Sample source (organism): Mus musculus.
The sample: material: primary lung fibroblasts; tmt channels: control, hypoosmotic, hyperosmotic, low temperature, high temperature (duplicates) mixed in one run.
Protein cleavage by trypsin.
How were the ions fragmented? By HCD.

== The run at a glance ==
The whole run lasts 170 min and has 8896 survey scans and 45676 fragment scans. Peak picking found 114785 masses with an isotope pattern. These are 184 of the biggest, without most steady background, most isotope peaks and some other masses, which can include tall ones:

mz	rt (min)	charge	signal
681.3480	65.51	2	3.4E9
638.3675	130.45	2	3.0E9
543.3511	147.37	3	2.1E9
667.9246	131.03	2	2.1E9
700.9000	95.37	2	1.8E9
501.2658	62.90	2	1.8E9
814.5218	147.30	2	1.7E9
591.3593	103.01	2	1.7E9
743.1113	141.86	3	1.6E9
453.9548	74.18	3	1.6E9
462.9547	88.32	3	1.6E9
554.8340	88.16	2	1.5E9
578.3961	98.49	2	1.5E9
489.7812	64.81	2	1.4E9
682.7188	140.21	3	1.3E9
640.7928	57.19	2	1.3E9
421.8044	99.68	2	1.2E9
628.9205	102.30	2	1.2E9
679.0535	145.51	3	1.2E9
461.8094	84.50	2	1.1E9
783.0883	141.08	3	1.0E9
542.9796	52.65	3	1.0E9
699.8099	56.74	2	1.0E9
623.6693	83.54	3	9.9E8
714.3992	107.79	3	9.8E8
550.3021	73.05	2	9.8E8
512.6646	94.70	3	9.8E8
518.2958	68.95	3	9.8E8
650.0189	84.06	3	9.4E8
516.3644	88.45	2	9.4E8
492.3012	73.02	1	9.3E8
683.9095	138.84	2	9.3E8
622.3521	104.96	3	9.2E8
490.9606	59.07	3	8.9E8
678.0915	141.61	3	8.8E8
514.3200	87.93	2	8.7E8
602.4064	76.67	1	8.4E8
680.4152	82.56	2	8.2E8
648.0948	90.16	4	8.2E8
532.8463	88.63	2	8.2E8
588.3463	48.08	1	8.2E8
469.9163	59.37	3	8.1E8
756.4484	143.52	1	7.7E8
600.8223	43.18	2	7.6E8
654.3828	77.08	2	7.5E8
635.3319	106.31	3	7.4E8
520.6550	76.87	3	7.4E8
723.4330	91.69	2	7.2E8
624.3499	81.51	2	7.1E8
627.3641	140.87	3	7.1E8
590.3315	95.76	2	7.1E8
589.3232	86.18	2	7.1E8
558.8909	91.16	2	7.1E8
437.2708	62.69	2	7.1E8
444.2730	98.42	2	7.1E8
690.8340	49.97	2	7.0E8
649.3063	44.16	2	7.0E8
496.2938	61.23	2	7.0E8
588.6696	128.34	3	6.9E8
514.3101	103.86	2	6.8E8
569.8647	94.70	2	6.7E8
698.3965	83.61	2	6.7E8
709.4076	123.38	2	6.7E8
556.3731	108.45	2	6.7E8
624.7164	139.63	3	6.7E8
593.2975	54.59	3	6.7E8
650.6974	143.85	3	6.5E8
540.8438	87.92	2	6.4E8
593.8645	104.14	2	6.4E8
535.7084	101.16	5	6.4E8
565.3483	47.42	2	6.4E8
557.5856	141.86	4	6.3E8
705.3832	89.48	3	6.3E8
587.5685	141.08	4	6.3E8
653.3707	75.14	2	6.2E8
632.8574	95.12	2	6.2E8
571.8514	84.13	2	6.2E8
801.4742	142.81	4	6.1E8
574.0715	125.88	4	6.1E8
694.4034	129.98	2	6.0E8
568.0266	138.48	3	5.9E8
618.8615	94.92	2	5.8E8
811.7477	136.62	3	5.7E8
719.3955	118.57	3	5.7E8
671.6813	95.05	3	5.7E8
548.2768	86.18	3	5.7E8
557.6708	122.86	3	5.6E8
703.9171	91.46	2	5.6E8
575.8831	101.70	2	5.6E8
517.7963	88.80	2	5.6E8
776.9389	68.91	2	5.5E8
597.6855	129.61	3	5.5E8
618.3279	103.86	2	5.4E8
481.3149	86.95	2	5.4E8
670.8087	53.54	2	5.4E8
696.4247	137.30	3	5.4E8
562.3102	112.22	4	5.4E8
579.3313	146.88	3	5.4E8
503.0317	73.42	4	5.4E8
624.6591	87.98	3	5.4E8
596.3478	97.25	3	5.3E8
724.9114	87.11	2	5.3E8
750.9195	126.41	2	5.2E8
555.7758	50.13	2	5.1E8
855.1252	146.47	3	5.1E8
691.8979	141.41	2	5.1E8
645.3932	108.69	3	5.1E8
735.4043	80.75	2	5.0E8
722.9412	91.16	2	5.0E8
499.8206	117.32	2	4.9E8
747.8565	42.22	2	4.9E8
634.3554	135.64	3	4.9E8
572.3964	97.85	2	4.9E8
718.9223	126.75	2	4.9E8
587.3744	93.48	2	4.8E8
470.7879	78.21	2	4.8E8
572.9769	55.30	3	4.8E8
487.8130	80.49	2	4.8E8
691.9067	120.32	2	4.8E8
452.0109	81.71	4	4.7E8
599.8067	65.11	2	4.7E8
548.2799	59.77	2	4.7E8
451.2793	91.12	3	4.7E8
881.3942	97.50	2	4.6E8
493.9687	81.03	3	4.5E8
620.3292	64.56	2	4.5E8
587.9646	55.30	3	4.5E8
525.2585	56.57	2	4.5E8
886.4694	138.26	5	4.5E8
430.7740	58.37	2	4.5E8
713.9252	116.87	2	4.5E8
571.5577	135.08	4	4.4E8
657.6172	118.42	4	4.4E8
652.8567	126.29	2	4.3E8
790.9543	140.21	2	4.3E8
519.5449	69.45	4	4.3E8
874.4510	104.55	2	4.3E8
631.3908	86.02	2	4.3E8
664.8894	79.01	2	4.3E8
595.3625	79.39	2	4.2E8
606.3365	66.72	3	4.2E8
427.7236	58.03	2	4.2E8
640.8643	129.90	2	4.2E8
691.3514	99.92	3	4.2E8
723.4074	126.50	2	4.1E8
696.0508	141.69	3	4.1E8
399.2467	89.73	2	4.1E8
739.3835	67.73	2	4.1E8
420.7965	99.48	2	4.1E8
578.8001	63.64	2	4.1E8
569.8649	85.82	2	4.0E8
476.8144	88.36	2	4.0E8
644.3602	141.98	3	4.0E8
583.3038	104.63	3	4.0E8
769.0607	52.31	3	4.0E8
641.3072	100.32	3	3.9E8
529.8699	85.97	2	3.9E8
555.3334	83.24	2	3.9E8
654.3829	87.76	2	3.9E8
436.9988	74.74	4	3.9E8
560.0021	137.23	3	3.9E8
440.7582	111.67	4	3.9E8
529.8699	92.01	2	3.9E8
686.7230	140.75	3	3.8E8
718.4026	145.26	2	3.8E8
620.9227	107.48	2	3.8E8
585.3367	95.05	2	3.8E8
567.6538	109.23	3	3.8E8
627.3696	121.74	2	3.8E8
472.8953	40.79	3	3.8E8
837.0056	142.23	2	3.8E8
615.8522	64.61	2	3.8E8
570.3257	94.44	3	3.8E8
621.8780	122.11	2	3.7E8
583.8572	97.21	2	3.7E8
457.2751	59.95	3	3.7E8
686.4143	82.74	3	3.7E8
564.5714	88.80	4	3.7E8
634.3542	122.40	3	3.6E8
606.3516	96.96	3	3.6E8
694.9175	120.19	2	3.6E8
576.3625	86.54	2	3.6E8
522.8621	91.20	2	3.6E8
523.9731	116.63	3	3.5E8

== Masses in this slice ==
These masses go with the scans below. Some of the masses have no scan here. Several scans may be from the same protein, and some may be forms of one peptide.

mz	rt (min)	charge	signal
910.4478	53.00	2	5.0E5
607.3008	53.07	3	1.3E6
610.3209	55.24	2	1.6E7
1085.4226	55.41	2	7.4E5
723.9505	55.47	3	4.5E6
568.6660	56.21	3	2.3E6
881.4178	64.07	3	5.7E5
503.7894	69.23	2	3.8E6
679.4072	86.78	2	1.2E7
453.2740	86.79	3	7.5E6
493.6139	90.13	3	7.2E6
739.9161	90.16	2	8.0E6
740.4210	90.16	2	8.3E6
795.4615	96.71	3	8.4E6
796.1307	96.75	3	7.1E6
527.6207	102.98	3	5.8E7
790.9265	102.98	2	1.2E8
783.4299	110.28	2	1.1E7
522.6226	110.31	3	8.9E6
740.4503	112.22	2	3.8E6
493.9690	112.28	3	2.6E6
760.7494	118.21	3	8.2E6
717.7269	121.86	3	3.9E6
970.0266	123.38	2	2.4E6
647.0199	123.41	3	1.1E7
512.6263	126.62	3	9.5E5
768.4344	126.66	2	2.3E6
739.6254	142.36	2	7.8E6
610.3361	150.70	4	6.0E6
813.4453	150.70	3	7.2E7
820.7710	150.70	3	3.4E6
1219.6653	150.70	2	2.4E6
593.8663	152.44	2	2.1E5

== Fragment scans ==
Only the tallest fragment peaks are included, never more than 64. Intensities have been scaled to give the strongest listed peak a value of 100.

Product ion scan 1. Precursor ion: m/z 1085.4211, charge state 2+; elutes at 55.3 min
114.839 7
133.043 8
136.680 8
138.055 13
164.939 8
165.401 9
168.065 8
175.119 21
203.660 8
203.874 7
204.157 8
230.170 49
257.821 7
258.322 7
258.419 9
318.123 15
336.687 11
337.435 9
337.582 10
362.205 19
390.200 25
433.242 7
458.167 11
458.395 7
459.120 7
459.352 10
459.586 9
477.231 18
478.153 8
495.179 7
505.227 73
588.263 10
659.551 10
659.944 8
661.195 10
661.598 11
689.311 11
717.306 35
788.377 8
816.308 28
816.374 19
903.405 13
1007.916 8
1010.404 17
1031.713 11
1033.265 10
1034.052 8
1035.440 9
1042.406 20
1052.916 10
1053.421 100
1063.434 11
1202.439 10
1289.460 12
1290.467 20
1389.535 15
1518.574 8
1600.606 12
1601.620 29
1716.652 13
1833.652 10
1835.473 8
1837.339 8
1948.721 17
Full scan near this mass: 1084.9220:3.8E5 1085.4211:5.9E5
Proposed peptide: [TMT6plex]-C[Carbamidomethyl]DM[Oxidation]EVSC[Carbamidomethyl]PEGYTC[Carbamidomethyl]C[Carbamidomethyl]R picked at isotope +1 0.99
Fragment ions: {"C(cam) immonium": 133.043, "y1": 175.119, "cleaved tag": 230.170, "y2-NH3": 318.123, "a1": 362.205, "b1": 390.200, "a2": 477.231, "y3-NH3": 478.153, "y3": 495.179, "b2": 505.227, "b3-CH4SO": 588.263, "b4-CH4SO": 717.306, "y6": 816.308, "b5-CH4SO": 816.374, "b6-CH4SO": 903.405, "y8": 1042.406, "precursor-CH4SO++": 1052.916, "precursor-CH4SO++ isotope": 1053.421, "b7-CH4SO": 1063.434, "y9": 1202.439, "y10": 1289.460, "y10 isotope": 1290.467, "y13-CH4SO": 1600.606, "y13-CH4SO isotope": 1601.620}

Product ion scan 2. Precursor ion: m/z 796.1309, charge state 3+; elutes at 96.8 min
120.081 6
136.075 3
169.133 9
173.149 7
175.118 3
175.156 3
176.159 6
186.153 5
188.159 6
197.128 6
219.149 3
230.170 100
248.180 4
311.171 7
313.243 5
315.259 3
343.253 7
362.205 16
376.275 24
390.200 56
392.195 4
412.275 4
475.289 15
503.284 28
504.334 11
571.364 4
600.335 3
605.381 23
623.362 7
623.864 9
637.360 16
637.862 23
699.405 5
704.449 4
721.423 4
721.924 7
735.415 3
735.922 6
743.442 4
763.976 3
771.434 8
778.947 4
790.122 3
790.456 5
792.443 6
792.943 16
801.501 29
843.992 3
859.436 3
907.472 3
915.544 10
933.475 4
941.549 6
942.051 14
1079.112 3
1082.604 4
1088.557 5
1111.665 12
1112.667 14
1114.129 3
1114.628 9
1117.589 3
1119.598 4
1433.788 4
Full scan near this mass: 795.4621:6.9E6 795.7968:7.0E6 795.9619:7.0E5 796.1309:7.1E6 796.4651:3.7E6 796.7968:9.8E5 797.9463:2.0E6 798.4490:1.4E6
Proposed peptide: [TMT6plex]-C[Carbamidomethyl]LPVC[Carbamidomethyl]GK[TMT6plex]PVNPVTQK[TMT6plex] picked at isotope +2 0.99
Fragment ions: {"internal PV-CO": 169.133, "internal PV": 197.128, "cleaved tag": 230.170, "internal PVN": 311.171, "a1": 362.205, "y1": 376.275, "b1": 390.200, "a2": 475.289, "b2": 503.284, "y2": 504.334, "b3": 600.335, "y3": 605.381, "b7++": 637.360, "b7++ isotope": 637.862, "b4": 699.405, "y4": 704.449, "b9++": 735.415, "b9++ isotope": 735.922, "internal PVC[Carbamidomethyl]GK[TMT6plex]": 771.434, "b10++": 792.443, "b10++ isotope": 792.943, "y5": 801.501, "b5": 859.436, "y6": 915.544, "y13++": 941.549, "y13++ isotope": 942.051, "y8": 1111.665, "y8 isotope": 1112.667}

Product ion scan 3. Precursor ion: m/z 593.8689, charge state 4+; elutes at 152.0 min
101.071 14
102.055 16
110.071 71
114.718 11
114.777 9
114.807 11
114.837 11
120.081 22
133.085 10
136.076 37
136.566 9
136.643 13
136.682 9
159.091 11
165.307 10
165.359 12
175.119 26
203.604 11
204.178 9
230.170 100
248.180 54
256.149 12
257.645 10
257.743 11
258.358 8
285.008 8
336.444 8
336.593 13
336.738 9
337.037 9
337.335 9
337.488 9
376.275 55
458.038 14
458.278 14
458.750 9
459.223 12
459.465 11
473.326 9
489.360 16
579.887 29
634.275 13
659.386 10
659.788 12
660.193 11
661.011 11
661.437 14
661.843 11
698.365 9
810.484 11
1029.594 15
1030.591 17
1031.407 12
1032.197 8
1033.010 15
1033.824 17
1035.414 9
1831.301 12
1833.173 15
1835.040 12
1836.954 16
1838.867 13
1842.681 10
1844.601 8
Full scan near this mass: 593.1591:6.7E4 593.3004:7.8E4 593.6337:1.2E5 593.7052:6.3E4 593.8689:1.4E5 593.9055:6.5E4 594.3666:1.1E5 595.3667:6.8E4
Proposed peptide: none found

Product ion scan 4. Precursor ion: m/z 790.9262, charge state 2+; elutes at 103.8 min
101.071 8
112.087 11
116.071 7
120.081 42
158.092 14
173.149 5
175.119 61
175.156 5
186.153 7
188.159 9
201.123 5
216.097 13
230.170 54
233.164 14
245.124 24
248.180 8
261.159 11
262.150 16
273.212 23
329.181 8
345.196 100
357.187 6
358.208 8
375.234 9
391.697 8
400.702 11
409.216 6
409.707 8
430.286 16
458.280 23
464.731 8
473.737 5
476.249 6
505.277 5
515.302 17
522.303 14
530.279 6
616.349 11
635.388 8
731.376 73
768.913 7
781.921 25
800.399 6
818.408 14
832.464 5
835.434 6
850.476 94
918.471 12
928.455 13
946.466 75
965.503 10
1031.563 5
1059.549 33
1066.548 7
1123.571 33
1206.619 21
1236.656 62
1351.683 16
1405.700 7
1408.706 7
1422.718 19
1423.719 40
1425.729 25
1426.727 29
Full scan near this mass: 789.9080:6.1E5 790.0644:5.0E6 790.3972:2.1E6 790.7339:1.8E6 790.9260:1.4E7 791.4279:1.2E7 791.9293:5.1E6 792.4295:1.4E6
Proposed peptide: [TMT6plex]-DLGTDSQIFISR 0.99
Fragment ions: {"Q immonium": 101.071, "R-NH3 immonium": 112.087, "F immonium": 120.081, "y1-NH3": 158.092, "y1": 175.119, "internal IS": 201.123, "internal SQ": 216.097, "cleaved tag": 230.170, "internal IF-CO": 233.164, "y2-NH3": 245.124, "internal IF": 261.159, "y2": 262.150, "internal SQI": 329.181, "b1": 345.196, "y3-NH3": 358.208, "y3": 375.234, "a2": 430.286, "b2": 458.280, "internal SQIF": 476.249, "y4-NH3": 505.277, "b3": 515.302, "y4": 522.303, "b4": 616.349, "y5": 635.388, "b5": 731.376, "precursor-H2O++": 781.921, "b6-H2O": 800.399, "b6": 818.408, "y7-H2O": 832.464, "y7": 850.476, "a7": 918.471, "b7-H2O": 928.455, "b7": 946.466, "y8": 965.503, "b8": 1059.549, "y9": 1066.548, "y10": 1123.571, "b9": 1206.619, "y11": 1236.656}

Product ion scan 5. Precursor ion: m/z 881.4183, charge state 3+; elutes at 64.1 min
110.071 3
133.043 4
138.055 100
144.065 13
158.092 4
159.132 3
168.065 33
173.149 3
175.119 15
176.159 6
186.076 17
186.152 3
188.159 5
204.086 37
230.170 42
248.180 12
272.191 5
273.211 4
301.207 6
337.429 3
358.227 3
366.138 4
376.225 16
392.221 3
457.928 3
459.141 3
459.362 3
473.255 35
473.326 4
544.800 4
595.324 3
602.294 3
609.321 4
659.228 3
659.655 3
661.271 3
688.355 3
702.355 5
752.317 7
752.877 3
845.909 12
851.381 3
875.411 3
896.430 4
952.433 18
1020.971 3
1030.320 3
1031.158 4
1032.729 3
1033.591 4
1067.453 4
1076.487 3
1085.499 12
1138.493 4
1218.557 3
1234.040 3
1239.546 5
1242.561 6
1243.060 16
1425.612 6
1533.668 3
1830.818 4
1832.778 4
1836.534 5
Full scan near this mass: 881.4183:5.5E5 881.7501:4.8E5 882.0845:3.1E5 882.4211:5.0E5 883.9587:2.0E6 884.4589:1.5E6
Proposed peptide: [TMT6plex]-AGN[Deamidated]EK[TMT6plex]EEGETADTVGC[Carbamidomethyl]C[Carbamidomethyl]SLR 0.99
Fragment ions: {"C(cam) immonium": 133.043, "y1-NH3": 158.092, "y1": 175.119, "cleaved tag": 230.170, "a1": 273.211, "b1": 301.207, "b2": 358.227, "b3": 473.255, "b6++": 544.800, "b4": 602.294, "b7++": 609.321, "b9++": 702.355, "y6": 752.317, "b10++": 752.877, "b12++": 845.909, "y7": 851.381, "precursor-H2O+++": 875.411, "b13++": 896.430, "y8": 952.433, "y16++": 1020.971, "y9": 1067.453, "y17-H2O++": 1076.487, "y17++": 1085.499, "y10": 1138.493, "y11": 1239.546, "y13": 1425.612}

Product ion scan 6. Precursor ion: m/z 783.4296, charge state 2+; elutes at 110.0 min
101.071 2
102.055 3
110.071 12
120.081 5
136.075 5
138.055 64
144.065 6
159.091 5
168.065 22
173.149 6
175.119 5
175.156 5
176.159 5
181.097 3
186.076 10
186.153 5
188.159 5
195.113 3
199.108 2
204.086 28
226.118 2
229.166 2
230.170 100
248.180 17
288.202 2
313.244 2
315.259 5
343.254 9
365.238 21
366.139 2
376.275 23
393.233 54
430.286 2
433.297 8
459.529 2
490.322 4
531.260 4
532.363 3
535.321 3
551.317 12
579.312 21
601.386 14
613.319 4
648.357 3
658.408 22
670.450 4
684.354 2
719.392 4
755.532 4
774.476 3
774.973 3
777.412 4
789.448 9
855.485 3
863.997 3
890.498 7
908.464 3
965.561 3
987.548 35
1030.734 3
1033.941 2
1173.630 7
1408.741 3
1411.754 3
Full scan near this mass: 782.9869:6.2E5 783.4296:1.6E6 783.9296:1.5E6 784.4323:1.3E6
Proposed peptide: [TMT6plex]-YWPTMGPQK[TMT6plex] 0.99
Fragment ions: {"Q immonium": 101.071, "Y immonium": 136.075, "W immonium": 159.091, "cleaved tag": 230.170, "a1": 365.238, "y1": 376.275, "b1": 393.233, "a2": 551.317, "b2": 579.312, "y3": 601.386, "y4": 658.408, "b4": 777.412, "y5": 789.448, "y6": 890.498, "y7": 987.548, "y8": 1173.630}

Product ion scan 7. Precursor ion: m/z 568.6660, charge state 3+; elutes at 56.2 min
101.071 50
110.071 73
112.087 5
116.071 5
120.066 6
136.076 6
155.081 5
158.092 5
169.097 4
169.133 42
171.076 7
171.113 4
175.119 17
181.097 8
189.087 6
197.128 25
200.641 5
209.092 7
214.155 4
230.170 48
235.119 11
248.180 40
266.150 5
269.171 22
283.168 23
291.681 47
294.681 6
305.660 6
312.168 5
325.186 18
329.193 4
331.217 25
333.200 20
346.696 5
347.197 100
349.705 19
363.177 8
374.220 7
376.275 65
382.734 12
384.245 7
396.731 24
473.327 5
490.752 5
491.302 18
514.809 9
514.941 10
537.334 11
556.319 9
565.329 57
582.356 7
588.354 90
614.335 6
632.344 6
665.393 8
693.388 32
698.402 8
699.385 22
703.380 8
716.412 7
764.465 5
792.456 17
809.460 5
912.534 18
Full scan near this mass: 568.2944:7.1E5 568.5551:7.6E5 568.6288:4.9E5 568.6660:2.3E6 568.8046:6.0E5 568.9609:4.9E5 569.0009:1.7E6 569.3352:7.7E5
Proposed peptide: [TMT6plex]-TPHQVPVQPDK[TMT6plex] 0.99
Fragment ions: {"Q immonium": 101.071, "H immonium": 110.071, "internal VP-CO": 169.133, "internal VP": 197.128, "cleaved tag": 230.170, "internal PH": 235.119, "b3++": 283.168, "y3++": 294.681, "internal QVP": 325.186, "b1": 331.217, "b4++": 347.197, "y4-H2O++": 349.705, "internal PHQ": 363.177, "y1": 376.275, "b5++": 396.731, "y2": 491.302, "a3": 537.334, "b3": 565.329, "y3": 588.354, "a4": 665.393, "b4": 693.388, "y4-H2O": 698.402, "y4-NH3": 699.385, "y4": 716.412, "a5": 764.465, "b5": 792.456, "y6": 912.534}

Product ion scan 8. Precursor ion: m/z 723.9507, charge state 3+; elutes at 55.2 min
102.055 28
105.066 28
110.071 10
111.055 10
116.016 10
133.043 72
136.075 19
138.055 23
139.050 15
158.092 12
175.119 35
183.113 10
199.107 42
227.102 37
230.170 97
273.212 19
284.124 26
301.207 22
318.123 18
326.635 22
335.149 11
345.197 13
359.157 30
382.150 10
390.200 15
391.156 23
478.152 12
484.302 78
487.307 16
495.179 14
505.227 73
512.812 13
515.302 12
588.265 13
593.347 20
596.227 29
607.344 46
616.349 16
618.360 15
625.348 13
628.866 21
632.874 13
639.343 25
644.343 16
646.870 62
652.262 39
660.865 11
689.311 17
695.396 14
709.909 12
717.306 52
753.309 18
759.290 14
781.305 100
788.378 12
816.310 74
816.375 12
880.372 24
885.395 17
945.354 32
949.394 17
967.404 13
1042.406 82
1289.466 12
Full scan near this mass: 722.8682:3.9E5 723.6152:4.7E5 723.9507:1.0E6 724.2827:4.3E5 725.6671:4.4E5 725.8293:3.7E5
Proposed peptide: [TMT6plex]-C[Carbamidomethyl]DM[Oxidation]EVSC[Carbamidomethyl]PEGYTC[Carbamidomethyl]C[Carbamidomethyl]R picked at isotope +1 0.99
Fragment ions: {"E immonium": 102.055, "C(cam) immonium": 133.043, "Y immonium": 136.075, "y1-NH3": 158.092, "y1": 175.119, "cleaved tag": 230.170, "internal PEG": 284.124, "y2-NH3": 318.123, "y2": 335.149, "b1": 390.200, "y3-NH3": 478.152, "y3": 495.179, "b2": 505.227, "b3-CH4SO": 588.265, "y4": 596.227, "b3": 652.262, "b4-CH4SO": 717.306, "a4": 753.309, "y5": 759.290, "b4": 781.305, "y6": 816.310, "b5-CH4SO": 816.375, "b5": 880.372, "y7": 945.354, "b6-H2O": 949.394, "b6": 967.404, "y8": 1042.406, "y10": 1289.466}

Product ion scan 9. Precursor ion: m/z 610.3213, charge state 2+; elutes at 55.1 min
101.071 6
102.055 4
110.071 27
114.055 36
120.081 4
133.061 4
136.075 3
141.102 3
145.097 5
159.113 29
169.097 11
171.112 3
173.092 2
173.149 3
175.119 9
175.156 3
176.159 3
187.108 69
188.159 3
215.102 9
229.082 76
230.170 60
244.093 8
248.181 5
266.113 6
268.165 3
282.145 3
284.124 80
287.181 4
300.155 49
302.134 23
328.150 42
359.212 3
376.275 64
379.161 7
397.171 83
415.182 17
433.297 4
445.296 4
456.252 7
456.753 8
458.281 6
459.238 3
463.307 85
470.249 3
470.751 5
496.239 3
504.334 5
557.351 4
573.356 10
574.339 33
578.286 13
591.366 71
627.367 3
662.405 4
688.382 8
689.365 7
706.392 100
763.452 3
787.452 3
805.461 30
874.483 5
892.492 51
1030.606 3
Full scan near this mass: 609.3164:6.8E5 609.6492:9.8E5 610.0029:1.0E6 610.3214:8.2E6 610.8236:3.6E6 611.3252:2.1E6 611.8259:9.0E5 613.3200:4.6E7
Proposed peptide: [Acetyl]-ADVSVDQSK[TMT6plex] 0.99
Fragment ions: {"Q immonium": 101.071, "b1": 114.055, "internal VS-CO": 159.113, "internal VS-H2O": 169.097, "internal VS": 187.108, "internal DV": 215.102, "b2": 229.082, "cleaved tag": 230.170, "internal DQ": 244.093, "internal DVS-H2O": 284.124, "a3": 300.155, "internal DVS": 302.134, "b3": 328.150, "y1": 376.275, "b4-H2O": 397.171, "b4": 415.182, "y2-H2O": 445.296, "y2": 463.307, "b5-H2O": 496.239, "y3-H2O": 573.356, "y3-NH3": 574.339, "y3": 591.366, "y4-H2O": 688.382, "y4-NH3": 689.365, "y4": 706.392, "y5-H2O": 787.452, "y5": 805.461, "y6-H2O": 874.483, "y6": 892.492}

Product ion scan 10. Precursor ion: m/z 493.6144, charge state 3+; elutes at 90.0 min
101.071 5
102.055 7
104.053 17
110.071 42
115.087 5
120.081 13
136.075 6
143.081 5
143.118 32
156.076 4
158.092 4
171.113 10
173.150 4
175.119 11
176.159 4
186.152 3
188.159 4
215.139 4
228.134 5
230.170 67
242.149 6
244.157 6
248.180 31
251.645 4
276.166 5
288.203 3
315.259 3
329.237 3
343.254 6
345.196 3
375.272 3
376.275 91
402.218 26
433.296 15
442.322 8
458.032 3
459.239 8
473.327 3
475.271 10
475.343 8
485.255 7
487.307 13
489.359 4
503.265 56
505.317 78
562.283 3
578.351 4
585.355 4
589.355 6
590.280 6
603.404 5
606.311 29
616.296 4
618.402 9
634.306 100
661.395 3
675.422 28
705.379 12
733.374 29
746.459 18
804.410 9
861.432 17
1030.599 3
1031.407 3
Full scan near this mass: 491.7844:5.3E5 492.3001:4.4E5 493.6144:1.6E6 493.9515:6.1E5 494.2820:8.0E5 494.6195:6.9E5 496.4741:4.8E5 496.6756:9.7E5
Proposed peptide: [TMT6plex]-GDTMVAGLEK[TMT6plex] 0.99
Fragment ions: {"E immonium": 102.055, "M immonium": 104.053, "internal VA-CO": 143.118, "internal VA": 171.113, "internal VAG": 228.134, "cleaved tag": 230.170, "internal AGL": 242.149, "y2-H2O++": 244.157, "y1": 376.275, "b2": 402.218, "a3": 475.271, "b3-H2O": 485.255, "y2-H2O": 487.307, "b3": 503.265, "y2": 505.317, "a4": 606.311, "b4-H2O": 616.296, "y3": 618.402, "b4": 634.306, "y4": 675.422, "a5": 705.379, "b5": 733.374, "y5": 746.459, "b6": 804.410, "b7": 861.432}

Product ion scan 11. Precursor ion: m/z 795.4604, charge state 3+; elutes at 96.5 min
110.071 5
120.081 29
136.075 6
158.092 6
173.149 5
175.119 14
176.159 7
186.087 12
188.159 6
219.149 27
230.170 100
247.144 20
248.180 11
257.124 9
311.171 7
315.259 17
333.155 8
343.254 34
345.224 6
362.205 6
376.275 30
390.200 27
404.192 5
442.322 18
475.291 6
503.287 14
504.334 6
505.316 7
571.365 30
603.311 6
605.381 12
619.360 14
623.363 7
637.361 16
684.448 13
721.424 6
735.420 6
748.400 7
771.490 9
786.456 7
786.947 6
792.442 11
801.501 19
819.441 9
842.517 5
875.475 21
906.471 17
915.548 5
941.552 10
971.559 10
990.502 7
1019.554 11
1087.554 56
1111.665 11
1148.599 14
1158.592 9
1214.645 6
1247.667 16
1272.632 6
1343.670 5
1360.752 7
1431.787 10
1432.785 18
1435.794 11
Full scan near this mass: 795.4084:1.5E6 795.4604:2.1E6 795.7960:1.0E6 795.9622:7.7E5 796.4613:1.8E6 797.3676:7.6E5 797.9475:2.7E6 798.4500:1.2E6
Proposed peptide: [TMT6plex]-C[Carbamidomethyl]LPVC[Carbamidomethyl]GK[TMT6plex]PVNPVTQK[TMT6plex] 0.99
Fragment ions: {"cleaved tag": 230.170, "internal PVN": 311.171, "a1": 362.205, "y1": 376.275, "b1": 390.200, "a2": 475.291, "b2": 503.287, "y2": 504.334, "y3": 605.381, "b7++": 637.361, "b9++": 735.420, "b10++": 792.442, "y5": 801.501, "y6": 915.548, "y13++": 941.552, "y8": 1111.665}

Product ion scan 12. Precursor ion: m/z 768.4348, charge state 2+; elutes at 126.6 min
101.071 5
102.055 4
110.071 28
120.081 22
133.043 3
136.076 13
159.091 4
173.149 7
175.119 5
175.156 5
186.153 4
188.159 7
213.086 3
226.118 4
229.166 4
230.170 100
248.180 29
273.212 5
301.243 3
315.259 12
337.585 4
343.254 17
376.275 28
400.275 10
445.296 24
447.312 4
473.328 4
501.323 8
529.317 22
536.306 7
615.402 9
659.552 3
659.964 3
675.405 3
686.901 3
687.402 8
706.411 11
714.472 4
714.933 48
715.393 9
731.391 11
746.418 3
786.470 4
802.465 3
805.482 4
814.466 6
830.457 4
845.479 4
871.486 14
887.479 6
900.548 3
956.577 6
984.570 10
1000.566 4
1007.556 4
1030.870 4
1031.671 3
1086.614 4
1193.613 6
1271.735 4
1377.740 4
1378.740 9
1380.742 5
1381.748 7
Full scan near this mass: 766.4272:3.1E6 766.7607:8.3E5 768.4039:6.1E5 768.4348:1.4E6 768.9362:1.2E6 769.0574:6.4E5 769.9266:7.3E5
Proposed peptide: [TMT6plex]-LGEW[Oxidation]VGLC[Carbamidomethyl]K[TMT6plex] 0.90
Fragment ions: {"E immonium": 102.055, "C(cam) immonium": 133.043, "W immonium": 159.091, "cleaved tag": 230.170, "a1": 315.259, "b1": 343.254, "y1": 376.275, "b2": 400.275, "a3": 501.323, "b3": 529.317, "y2": 536.306, "y4": 706.411, "b4": 731.391, "a5": 802.465, "y5": 805.482, "b5": 830.457, "b6": 887.479, "b7": 1000.566, "y6": 1007.556, "y8": 1193.613}

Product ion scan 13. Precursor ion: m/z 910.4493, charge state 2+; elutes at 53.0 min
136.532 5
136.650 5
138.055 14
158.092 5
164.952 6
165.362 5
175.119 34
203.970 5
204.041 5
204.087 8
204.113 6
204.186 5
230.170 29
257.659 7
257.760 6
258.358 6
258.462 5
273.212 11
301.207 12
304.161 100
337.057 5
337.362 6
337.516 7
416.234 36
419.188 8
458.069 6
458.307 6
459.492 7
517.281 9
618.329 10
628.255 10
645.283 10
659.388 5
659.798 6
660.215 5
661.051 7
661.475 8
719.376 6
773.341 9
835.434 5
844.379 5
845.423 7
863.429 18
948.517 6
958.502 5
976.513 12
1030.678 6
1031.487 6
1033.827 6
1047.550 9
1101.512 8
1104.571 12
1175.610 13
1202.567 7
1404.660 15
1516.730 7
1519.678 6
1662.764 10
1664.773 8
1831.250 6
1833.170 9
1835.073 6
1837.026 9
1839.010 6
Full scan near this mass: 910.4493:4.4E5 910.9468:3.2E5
Proposed peptide: [TMT6plex]-ADTTTGSIAGAPEDER 0.99
Fragment ions: {"y1-NH3": 158.092, "y1": 175.119, "cleaved tag": 230.170, "a1": 273.212, "b1": 301.207, "y2": 304.161, "b2": 416.234, "y3": 419.188, "b3": 517.281, "b4": 618.329, "y5-NH3": 628.255, "y5": 645.283, "b5": 719.376, "y7": 773.341, "a7": 835.434, "y8": 844.379, "b7-H2O": 845.423, "b7": 863.429, "a8": 948.517, "b8-H2O": 958.502, "b8": 976.513, "b9": 1047.550, "y11": 1101.512, "b10": 1104.571, "b11": 1175.610, "y12": 1202.567, "y14": 1404.660, "b14": 1516.730, "y15": 1519.678}

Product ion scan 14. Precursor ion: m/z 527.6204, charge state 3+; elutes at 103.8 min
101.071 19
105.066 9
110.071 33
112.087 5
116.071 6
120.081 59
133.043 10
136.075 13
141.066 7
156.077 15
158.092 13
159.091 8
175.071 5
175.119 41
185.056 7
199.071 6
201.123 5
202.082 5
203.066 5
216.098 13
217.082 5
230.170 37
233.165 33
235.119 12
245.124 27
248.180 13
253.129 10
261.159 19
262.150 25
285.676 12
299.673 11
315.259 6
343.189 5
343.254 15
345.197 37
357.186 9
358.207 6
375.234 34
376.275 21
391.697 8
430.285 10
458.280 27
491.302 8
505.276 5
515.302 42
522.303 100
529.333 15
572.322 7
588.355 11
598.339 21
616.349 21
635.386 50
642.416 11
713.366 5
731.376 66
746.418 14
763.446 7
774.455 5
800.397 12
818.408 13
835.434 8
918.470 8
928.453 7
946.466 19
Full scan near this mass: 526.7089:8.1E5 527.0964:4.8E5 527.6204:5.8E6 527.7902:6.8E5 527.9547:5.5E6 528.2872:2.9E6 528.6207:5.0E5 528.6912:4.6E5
Same neutral mass as scan 4, at another charge and at about the same time. Shared peaks include scan 4's b5, b6, b7, y1, y2, y3, y4 and y5.
Proposed peptide: [TMT6plex]-DLGTDSQIFISR 0.99
Fragment ions: {"Q immonium": 101.071, "R-NH3 immonium": 112.087, "F immonium": 120.081, "y1-NH3": 158.092, "internal DS-CO": 175.071, "y1": 175.119, "internal DS-H2O": 185.056, "internal TD-H2O": 199.071, "internal IS": 201.123, "internal DS": 203.066, "internal SQ": 216.098, "internal TD": 217.082, "cleaved tag": 230.170, "internal IF-CO": 233.165, "y2-NH3": 245.124, "internal IF": 261.159, "y2": 262.150, "b1": 345.197, "y3-NH3": 358.207, "y3": 375.234, "a2": 430.285, "b2": 458.280, "y4-NH3": 505.276, "b3": 515.302, "y4": 522.303, "a4": 588.355, "b4-H2O": 598.339, "b4": 616.349, "y5": 635.386, "b5-H2O": 713.366, "b5": 731.376, "y6-NH3": 746.418, "y6": 763.446, "b6-H2O": 800.397, "b6": 818.408, "a7": 918.470, "b7-H2O": 928.453, "b7": 946.466}

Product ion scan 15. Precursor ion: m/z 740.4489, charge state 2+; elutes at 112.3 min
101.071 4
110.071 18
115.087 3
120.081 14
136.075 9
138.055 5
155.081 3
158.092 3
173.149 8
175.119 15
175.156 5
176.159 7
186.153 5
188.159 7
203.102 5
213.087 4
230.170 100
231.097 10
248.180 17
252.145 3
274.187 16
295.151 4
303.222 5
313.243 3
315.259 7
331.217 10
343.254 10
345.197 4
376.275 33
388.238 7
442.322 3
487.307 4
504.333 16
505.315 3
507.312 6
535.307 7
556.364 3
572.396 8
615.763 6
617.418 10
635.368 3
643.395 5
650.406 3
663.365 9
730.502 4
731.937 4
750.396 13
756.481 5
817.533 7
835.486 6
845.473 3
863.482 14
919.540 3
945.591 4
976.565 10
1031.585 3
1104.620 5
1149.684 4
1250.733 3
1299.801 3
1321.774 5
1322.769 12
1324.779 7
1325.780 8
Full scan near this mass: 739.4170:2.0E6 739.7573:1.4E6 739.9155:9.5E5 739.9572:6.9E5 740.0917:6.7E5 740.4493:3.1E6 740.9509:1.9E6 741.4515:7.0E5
Proposed peptide: [TMT6plex]-TGFQSLIQK[TMT6plex] 0.99
Fragment ions: {"Q immonium": 101.071, "F immonium": 120.081, "cleaved tag": 230.170, "a1": 303.222, "b1": 331.217, "y1": 376.275, "b2": 388.238, "y2-NH3": 487.307, "y2": 504.333, "a3": 507.312, "b3": 535.307, "y3": 617.418, "a4": 635.368, "b4": 663.365, "y4": 730.502, "precursor-NH3++": 731.937, "b5": 750.396, "y5": 817.533, "a6": 835.486, "b6-H2O": 845.473, "b6": 863.482, "y6": 945.591, "b7": 976.565, "b8": 1104.620, "y8": 1149.684}

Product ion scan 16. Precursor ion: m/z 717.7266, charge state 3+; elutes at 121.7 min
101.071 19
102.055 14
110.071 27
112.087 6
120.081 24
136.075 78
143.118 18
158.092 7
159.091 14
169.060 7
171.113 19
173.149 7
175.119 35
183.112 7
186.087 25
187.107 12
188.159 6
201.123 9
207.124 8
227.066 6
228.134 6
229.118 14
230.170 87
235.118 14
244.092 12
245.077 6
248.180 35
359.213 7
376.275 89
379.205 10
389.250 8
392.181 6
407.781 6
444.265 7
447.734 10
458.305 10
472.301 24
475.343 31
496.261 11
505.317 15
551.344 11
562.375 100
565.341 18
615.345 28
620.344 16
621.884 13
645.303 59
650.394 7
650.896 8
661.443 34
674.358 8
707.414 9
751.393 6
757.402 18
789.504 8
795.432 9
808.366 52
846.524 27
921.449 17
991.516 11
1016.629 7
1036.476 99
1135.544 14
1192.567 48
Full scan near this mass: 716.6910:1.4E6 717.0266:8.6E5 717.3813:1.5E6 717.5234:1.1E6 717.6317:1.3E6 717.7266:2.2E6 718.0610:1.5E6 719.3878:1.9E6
Proposed peptide: [TMT6plex]-ENGDYLDVGIGQVSVK[TMT6plex] 0.99
Fragment ions: {"Q immonium": 101.071, "E immonium": 102.055, "Y immonium": 136.075, "internal GI-CO": 143.118, "internal GQ-CO": 158.092, "internal GI": 171.113, "internal GQ": 186.087, "internal VS": 187.107, "internal LD-CO": 201.123, "internal QV": 228.134, "internal LD": 229.118, "cleaved tag": 230.170, "b1": 359.213, "y1": 376.275, "internal DYL": 392.181, "y2": 475.343, "y3": 562.375, "b4": 645.303, "y4": 661.443, "y5": 789.504, "b5": 808.366, "y6": 846.524, "b6": 921.449, "y8": 1016.629, "b7": 1036.476, "b8": 1135.544, "b9": 1192.567}

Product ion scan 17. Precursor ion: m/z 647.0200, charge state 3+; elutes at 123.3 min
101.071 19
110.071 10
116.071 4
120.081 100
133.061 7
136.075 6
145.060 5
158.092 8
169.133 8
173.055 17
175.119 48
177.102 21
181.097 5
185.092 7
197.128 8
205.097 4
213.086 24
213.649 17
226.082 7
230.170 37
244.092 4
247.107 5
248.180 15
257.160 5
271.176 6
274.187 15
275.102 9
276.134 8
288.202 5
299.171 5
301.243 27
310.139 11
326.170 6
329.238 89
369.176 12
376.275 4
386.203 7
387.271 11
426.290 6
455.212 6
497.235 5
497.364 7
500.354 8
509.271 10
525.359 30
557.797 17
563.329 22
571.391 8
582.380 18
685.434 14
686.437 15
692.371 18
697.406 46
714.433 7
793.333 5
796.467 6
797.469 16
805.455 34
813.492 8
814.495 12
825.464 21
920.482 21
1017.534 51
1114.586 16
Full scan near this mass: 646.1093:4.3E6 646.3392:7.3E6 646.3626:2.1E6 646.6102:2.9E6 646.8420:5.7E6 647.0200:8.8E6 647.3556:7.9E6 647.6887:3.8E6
Proposed peptide: [TMT6plex]-VPVGDQPPDIEFQIR 0.99
Fragment ions: {"Q immonium": 101.071, "F immonium": 120.081, "internal GD-CO": 145.060, "y1-NH3": 158.092, "internal PV-CO": 169.133, "internal GD": 173.055, "y1": 175.119, "internal PD-CO": 185.092, "internal PV": 197.128, "internal PD": 213.086, "cleaved tag": 230.170, "internal DQ": 244.092, "y2-NH3": 271.176, "internal FQ": 276.134, "y2": 288.202, "a1": 301.243, "internal PPD": 310.139, "internal PDI": 326.170, "b1": 329.238, "internal PVGD": 369.176, "b2": 426.290, "internal PDIE": 455.212, "internal PVGDQ": 497.235, "a3": 497.364, "y8++": 509.271, "b3": 525.359, "y9++": 557.797, "y4": 563.329, "b4": 582.380, "y5": 692.371, "b5": 697.406, "a6": 797.469, "y6": 805.455, "b6": 825.464, "y7": 920.482, "y8": 1017.534, "y9": 1114.586}

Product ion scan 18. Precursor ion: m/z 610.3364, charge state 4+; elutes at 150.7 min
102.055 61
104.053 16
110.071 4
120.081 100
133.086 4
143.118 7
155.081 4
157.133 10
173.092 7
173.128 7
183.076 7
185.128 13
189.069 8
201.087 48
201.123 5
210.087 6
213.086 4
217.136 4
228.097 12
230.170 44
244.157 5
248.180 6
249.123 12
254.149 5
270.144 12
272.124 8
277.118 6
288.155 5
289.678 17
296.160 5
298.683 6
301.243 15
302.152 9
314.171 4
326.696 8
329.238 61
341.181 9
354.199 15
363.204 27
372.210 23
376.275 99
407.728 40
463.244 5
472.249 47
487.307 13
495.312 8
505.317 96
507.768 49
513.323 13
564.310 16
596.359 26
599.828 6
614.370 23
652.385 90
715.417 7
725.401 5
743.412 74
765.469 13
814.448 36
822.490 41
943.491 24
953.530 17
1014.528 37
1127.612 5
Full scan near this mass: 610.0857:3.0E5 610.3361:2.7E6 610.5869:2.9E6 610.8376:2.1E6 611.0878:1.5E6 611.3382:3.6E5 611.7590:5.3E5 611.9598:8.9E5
Proposed peptide: [TMT6plex]-VPSTEAEALASSLMGLFEK[TMT6plex] 0.99
Fragment ions: {"E immonium": 102.055, "M immonium": 104.053, "F immonium": 120.081, "internal AL-CO": 157.133, "internal EA-CO": 173.092, "internal SL-CO": 173.128, "internal EA-H2O": 183.076, "internal AL": 185.128, "internal MG": 189.069, "internal EA": 201.087, "internal SL": 201.123, "cleaved tag": 230.170, "y2-H2O++": 244.157, "internal FE-CO": 249.123, "internal SSL-H2O": 270.144, "internal AEA": 272.124, "internal FE": 277.118, "internal SSL": 288.155, "internal EAL-H2O": 296.160, "a1": 301.243, "internal LMG": 302.152, "internal EAL": 314.171, "y3++": 326.696, "b1": 329.238, "y1": 376.275, "y2-H2O": 487.307, "b3-H2O": 495.312, "y2": 505.317, "b3": 513.323, "b4-H2O": 596.359, "b4": 614.370, "y3": 652.385, "a5": 715.417, "b5-H2O": 725.401, "b5": 743.412, "y4": 765.469, "b6": 814.448, "y5": 822.490, "b7": 943.491, "y6": 953.530, "b8": 1014.528, "b9": 1127.612}

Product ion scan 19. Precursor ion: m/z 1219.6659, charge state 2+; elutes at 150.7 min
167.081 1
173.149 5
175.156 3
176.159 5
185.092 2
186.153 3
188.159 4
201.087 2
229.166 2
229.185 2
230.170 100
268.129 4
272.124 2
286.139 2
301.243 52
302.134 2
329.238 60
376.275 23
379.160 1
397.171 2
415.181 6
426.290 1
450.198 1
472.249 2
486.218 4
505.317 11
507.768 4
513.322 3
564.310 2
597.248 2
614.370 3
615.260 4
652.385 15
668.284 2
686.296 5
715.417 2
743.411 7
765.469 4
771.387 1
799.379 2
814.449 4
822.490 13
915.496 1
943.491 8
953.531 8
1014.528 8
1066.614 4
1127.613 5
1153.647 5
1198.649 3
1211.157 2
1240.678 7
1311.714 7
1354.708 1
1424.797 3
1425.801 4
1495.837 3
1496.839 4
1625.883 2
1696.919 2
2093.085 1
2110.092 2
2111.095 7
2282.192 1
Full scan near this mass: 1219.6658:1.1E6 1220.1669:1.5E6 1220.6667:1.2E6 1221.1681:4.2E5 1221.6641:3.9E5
The same neutral mass as scan 18, at another charge and at about the same time. The peaks in common include scan 18's b8, b9, y1, y2, y3, y4, y5 and y6.
Proposed peptide: [TMT6plex]-VPSTEAEALASSLMGLFEK[TMT6plex] 0.99
Fragment ions: {"internal PS-H2O": 167.081, "internal PS": 185.092, "internal EA": 201.087, "cleaved tag": 230.170, "internal PST-H2O": 268.129, "internal AEA": 272.124, "internal PST": 286.139, "a1": 301.243, "internal TEA": 302.134, "b1": 329.238, "y1": 376.275, "internal PSTE": 415.181, "b2": 426.290, "internal PSTEA": 486.218, "y2": 505.317, "b3": 513.322, "b4": 614.370, "internal PSTEAE": 615.260, "y3": 652.385, "a5": 715.417, "b5": 743.411, "y4": 765.469, "b6": 814.449, "y5": 822.490, "a7": 915.496, "b7": 943.491, "y6": 953.531, "b8": 1014.528, "y7": 1066.614, "b9": 1127.613, "y8": 1153.647, "b10": 1198.649, "precursor-NH3++": 1211.157, "y9": 1240.678, "y10": 1311.714, "b12-H2O": 1354.708, "y11": 1424.797, "y11 isotope": 1425.801, "y12": 1495.837, "y12 isotope": 1496.839, "y18": 2110.092}

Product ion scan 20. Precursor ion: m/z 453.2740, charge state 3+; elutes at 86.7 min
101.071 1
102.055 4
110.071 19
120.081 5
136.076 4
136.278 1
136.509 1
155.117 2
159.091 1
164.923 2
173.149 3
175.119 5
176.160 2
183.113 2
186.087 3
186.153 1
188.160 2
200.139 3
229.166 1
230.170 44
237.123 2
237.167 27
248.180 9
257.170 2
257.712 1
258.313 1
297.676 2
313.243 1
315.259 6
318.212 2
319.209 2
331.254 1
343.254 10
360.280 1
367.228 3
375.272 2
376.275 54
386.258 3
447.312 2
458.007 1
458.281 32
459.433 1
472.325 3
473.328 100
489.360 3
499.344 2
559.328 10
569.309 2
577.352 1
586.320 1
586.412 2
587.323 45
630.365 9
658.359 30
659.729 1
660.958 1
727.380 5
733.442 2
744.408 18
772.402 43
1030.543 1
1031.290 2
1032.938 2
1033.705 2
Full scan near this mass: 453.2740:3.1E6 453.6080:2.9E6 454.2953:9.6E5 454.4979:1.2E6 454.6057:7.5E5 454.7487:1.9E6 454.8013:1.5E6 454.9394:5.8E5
Proposed peptide: [TMT6plex]-LDEANLPK[TMT6plex] 0.99
Fragment ions: {"E immonium": 102.055, "internal AN": 186.087, "cleaved tag": 230.170, "y2++": 237.167, "a1": 315.259, "b1": 343.254, "y1": 376.275, "b2": 458.281, "y2": 473.328, "a3": 559.328, "b3-H2O": 569.309, "y3": 586.412, "b3": 587.323, "a4": 630.365, "b4": 658.359, "a5": 744.408, "b5": 772.402}

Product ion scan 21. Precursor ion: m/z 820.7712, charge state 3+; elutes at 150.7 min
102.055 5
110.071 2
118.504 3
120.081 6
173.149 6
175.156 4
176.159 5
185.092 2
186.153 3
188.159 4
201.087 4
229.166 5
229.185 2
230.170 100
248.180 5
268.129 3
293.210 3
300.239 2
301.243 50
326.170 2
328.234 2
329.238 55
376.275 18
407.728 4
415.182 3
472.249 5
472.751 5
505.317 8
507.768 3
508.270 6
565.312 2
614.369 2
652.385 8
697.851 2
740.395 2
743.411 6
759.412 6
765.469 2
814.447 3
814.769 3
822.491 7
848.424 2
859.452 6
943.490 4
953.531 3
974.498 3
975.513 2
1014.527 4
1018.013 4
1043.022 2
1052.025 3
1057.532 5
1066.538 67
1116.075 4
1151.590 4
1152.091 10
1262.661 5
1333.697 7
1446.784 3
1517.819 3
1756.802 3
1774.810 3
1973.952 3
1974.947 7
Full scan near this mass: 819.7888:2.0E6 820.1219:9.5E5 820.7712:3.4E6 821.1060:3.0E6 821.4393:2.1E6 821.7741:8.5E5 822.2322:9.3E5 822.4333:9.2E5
Proposed peptide: unassigned

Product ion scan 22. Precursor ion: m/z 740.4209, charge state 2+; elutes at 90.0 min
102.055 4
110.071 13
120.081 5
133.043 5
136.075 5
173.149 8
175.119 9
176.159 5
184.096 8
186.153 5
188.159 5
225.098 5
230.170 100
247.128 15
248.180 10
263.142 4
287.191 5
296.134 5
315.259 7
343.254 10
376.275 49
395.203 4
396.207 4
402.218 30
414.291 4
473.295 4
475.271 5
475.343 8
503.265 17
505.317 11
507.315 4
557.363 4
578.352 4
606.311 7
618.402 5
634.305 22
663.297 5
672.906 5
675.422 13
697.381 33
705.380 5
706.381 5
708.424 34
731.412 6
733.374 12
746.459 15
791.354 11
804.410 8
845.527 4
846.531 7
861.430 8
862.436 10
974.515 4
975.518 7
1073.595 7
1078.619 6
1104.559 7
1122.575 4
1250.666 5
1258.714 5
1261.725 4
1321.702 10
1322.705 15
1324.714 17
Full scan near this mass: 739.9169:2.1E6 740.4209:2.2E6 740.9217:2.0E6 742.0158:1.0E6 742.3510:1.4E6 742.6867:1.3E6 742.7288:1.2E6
Proposed peptide: [TMT6plex]-GDTMVAGLEK[TMT6plex] picked at isotope +1 0.99
Fragment ions: {"E immonium": 102.055, "cleaved tag": 230.170, "b1": 287.191, "y1": 376.275, "b2": 402.218, "a3": 475.271, "b3": 503.265, "y2": 505.317, "a4": 606.311, "y3": 618.402, "b4": 634.305, "y4": 675.422, "a5": 705.380, "a5 isotope": 706.381, "b5": 733.374, "y5": 746.459, "b6": 804.410, "y6": 845.527, "y6 isotope": 846.531, "b7": 861.430, "b7 isotope": 862.436, "b8": 974.515, "b8 isotope": 975.518}

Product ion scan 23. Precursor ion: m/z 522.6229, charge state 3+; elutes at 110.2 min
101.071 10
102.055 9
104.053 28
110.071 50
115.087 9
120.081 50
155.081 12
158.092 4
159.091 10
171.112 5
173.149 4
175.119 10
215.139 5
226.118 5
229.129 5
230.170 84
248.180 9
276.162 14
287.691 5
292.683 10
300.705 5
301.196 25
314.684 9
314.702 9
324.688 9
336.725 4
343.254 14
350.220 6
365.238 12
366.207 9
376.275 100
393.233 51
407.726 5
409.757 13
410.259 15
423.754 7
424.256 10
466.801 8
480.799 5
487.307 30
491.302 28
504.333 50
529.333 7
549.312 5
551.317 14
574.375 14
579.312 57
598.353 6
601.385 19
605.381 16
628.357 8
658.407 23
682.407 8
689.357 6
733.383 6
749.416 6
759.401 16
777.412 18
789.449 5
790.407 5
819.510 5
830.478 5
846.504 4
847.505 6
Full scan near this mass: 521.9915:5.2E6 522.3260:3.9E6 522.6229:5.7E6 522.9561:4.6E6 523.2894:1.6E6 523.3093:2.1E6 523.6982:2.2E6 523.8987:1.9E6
Same neutral mass as scan 6, in a different charge state and at about the same time. Shared peaks include that scan's b1, b2, b4, y1, y3, y4 and y5.
Proposed peptide: [TMT6plex]-YWPTMGPQK[TMT6plex] 0.99
Fragment ions: {"Q immonium": 101.071, "M immonium": 104.053, "internal GP": 155.081, "W immonium": 159.091, "internal PQ": 226.118, "cleaved tag": 230.170, "y3-NH3++": 292.683, "y3++": 301.196, "a1": 365.238, "y1": 376.275, "b1": 393.233, "y2-NH3": 487.307, "y2": 504.333, "a2": 551.317, "b2": 579.312, "y3": 601.385, "y4": 658.407, "a4": 749.416, "b4-H2O": 759.401, "b4": 777.412, "y5": 789.449}

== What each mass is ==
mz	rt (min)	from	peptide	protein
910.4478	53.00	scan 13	[TMT6plex]-ADTTTGSIAGAPEDER	Ehmt1
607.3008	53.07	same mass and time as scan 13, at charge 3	[TMT6plex]-ADTTTGSIAGAPEDER	Ehmt1
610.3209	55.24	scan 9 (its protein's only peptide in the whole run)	[Acetyl]-ADVSVDQSK[TMT6plex]	Ccdc50 (rests on one peptide)
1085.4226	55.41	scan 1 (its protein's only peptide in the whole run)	[TMT6plex]-C[Carbamidomethyl]DM[Oxidation]EVSC[Carbamidomethyl]PEGYTC[Carbamidomethyl]C[Carbamidomethyl]R picked at isotope +1	Grn (rests on one peptide)
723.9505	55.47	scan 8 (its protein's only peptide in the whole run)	[TMT6plex]-C[Carbamidomethyl]DM[Oxidation]EVSC[Carbamidomethyl]PEGYTC[Carbamidomethyl]C[Carbamidomethyl]R picked at isotope +1	Grn (rests on one peptide)
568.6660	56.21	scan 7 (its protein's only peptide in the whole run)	[TMT6plex]-TPHQVPVQPDK[TMT6plex]	Pcf11 (rests on one peptide)
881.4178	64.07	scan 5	[TMT6plex]-AGN[Deamidated]EK[TMT6plex]EEGETADTVGC[Carbamidomethyl]C[Carbamidomethyl]SLR	Top1
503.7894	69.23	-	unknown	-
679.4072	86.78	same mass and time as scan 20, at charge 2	[TMT6plex]-LDEANLPK[TMT6plex]	Tnfaip3
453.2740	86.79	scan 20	[TMT6plex]-LDEANLPK[TMT6plex]	Tnfaip3
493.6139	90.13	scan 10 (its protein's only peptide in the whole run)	[TMT6plex]-GDTMVAGLEK[TMT6plex]	Grn (rests on one peptide)
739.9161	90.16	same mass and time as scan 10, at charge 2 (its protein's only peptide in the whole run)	[TMT6plex]-GDTMVAGLEK[TMT6plex]	Grn (rests on one peptide)
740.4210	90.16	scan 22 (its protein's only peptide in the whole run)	[TMT6plex]-GDTMVAGLEK[TMT6plex] picked at isotope +1	Grn (rests on one peptide)
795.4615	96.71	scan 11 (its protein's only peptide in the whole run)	[TMT6plex]-C[Carbamidomethyl]LPVC[Carbamidomethyl]GK[TMT6plex]PVNPVTQK[TMT6plex]	C1ra (or a close relative) (rests on one peptide)
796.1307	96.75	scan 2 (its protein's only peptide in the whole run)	[TMT6plex]-C[Carbamidomethyl]LPVC[Carbamidomethyl]GK[TMT6plex]PVNPVTQK[TMT6plex] picked at isotope +2	C1ra (or a close relative) (rests on one peptide)
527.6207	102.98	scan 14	[TMT6plex]-DLGTDSQIFISR	Gdi2
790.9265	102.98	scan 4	[TMT6plex]-DLGTDSQIFISR	Gdi2
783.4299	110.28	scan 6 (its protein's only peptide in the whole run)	[TMT6plex]-YWPTMGPQK[TMT6plex]	Glb1 (rests on one peptide)
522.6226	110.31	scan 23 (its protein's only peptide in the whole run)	[TMT6plex]-YWPTMGPQK[TMT6plex]	Glb1 (rests on one peptide)
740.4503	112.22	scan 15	[TMT6plex]-TGFQSLIQK[TMT6plex]	Mtmr10 (or a close relative)
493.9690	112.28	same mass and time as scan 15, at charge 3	[TMT6plex]-TGFQSLIQK[TMT6plex]	Mtmr10 (or a close relative)
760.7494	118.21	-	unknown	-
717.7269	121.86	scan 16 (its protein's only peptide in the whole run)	[TMT6plex]-ENGDYLDVGIGQVSVK[TMT6plex]	Ddhd2 (rests on one peptide)
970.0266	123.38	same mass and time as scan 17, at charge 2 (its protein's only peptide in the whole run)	[TMT6plex]-VPVGDQPPDIEFQIR	Dnm1 (rests on one peptide)
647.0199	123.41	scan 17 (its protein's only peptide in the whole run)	[TMT6plex]-VPVGDQPPDIEFQIR	Dnm1 (rests on one peptide)
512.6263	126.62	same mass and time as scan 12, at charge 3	[TMT6plex]-LGEW[Oxidation]VGLC[Carbamidomethyl]K[TMT6plex]	Rps12
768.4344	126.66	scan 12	[TMT6plex]-LGEW[Oxidation]VGLC[Carbamidomethyl]K[TMT6plex]	Rps12
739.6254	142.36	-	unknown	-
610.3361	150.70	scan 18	[TMT6plex]-VPSTEAEALASSLMGLFEK[TMT6plex]	Gdi2
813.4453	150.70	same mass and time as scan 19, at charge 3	[TMT6plex]-VPSTEAEALASSLMGLFEK[TMT6plex]	Gdi2
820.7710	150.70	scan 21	unknown	-
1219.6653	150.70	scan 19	[TMT6plex]-VPSTEAEALASSLMGLFEK[TMT6plex]	Gdi2
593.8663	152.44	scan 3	unknown	-

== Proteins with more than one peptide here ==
- Scans 1, 8, 10 and 22: 2 peptides of Progranulin (Grn, P28798). These scans cover residues 282-296 and 417-426 of its 589 residues.
- Scans 4, 14, 18 and 19: 2 peptides of Rab GDP dissociation inhibitor beta (Gdi2, Q61598). These scans cover residues 119-137 and 391-402 of its 445 residues.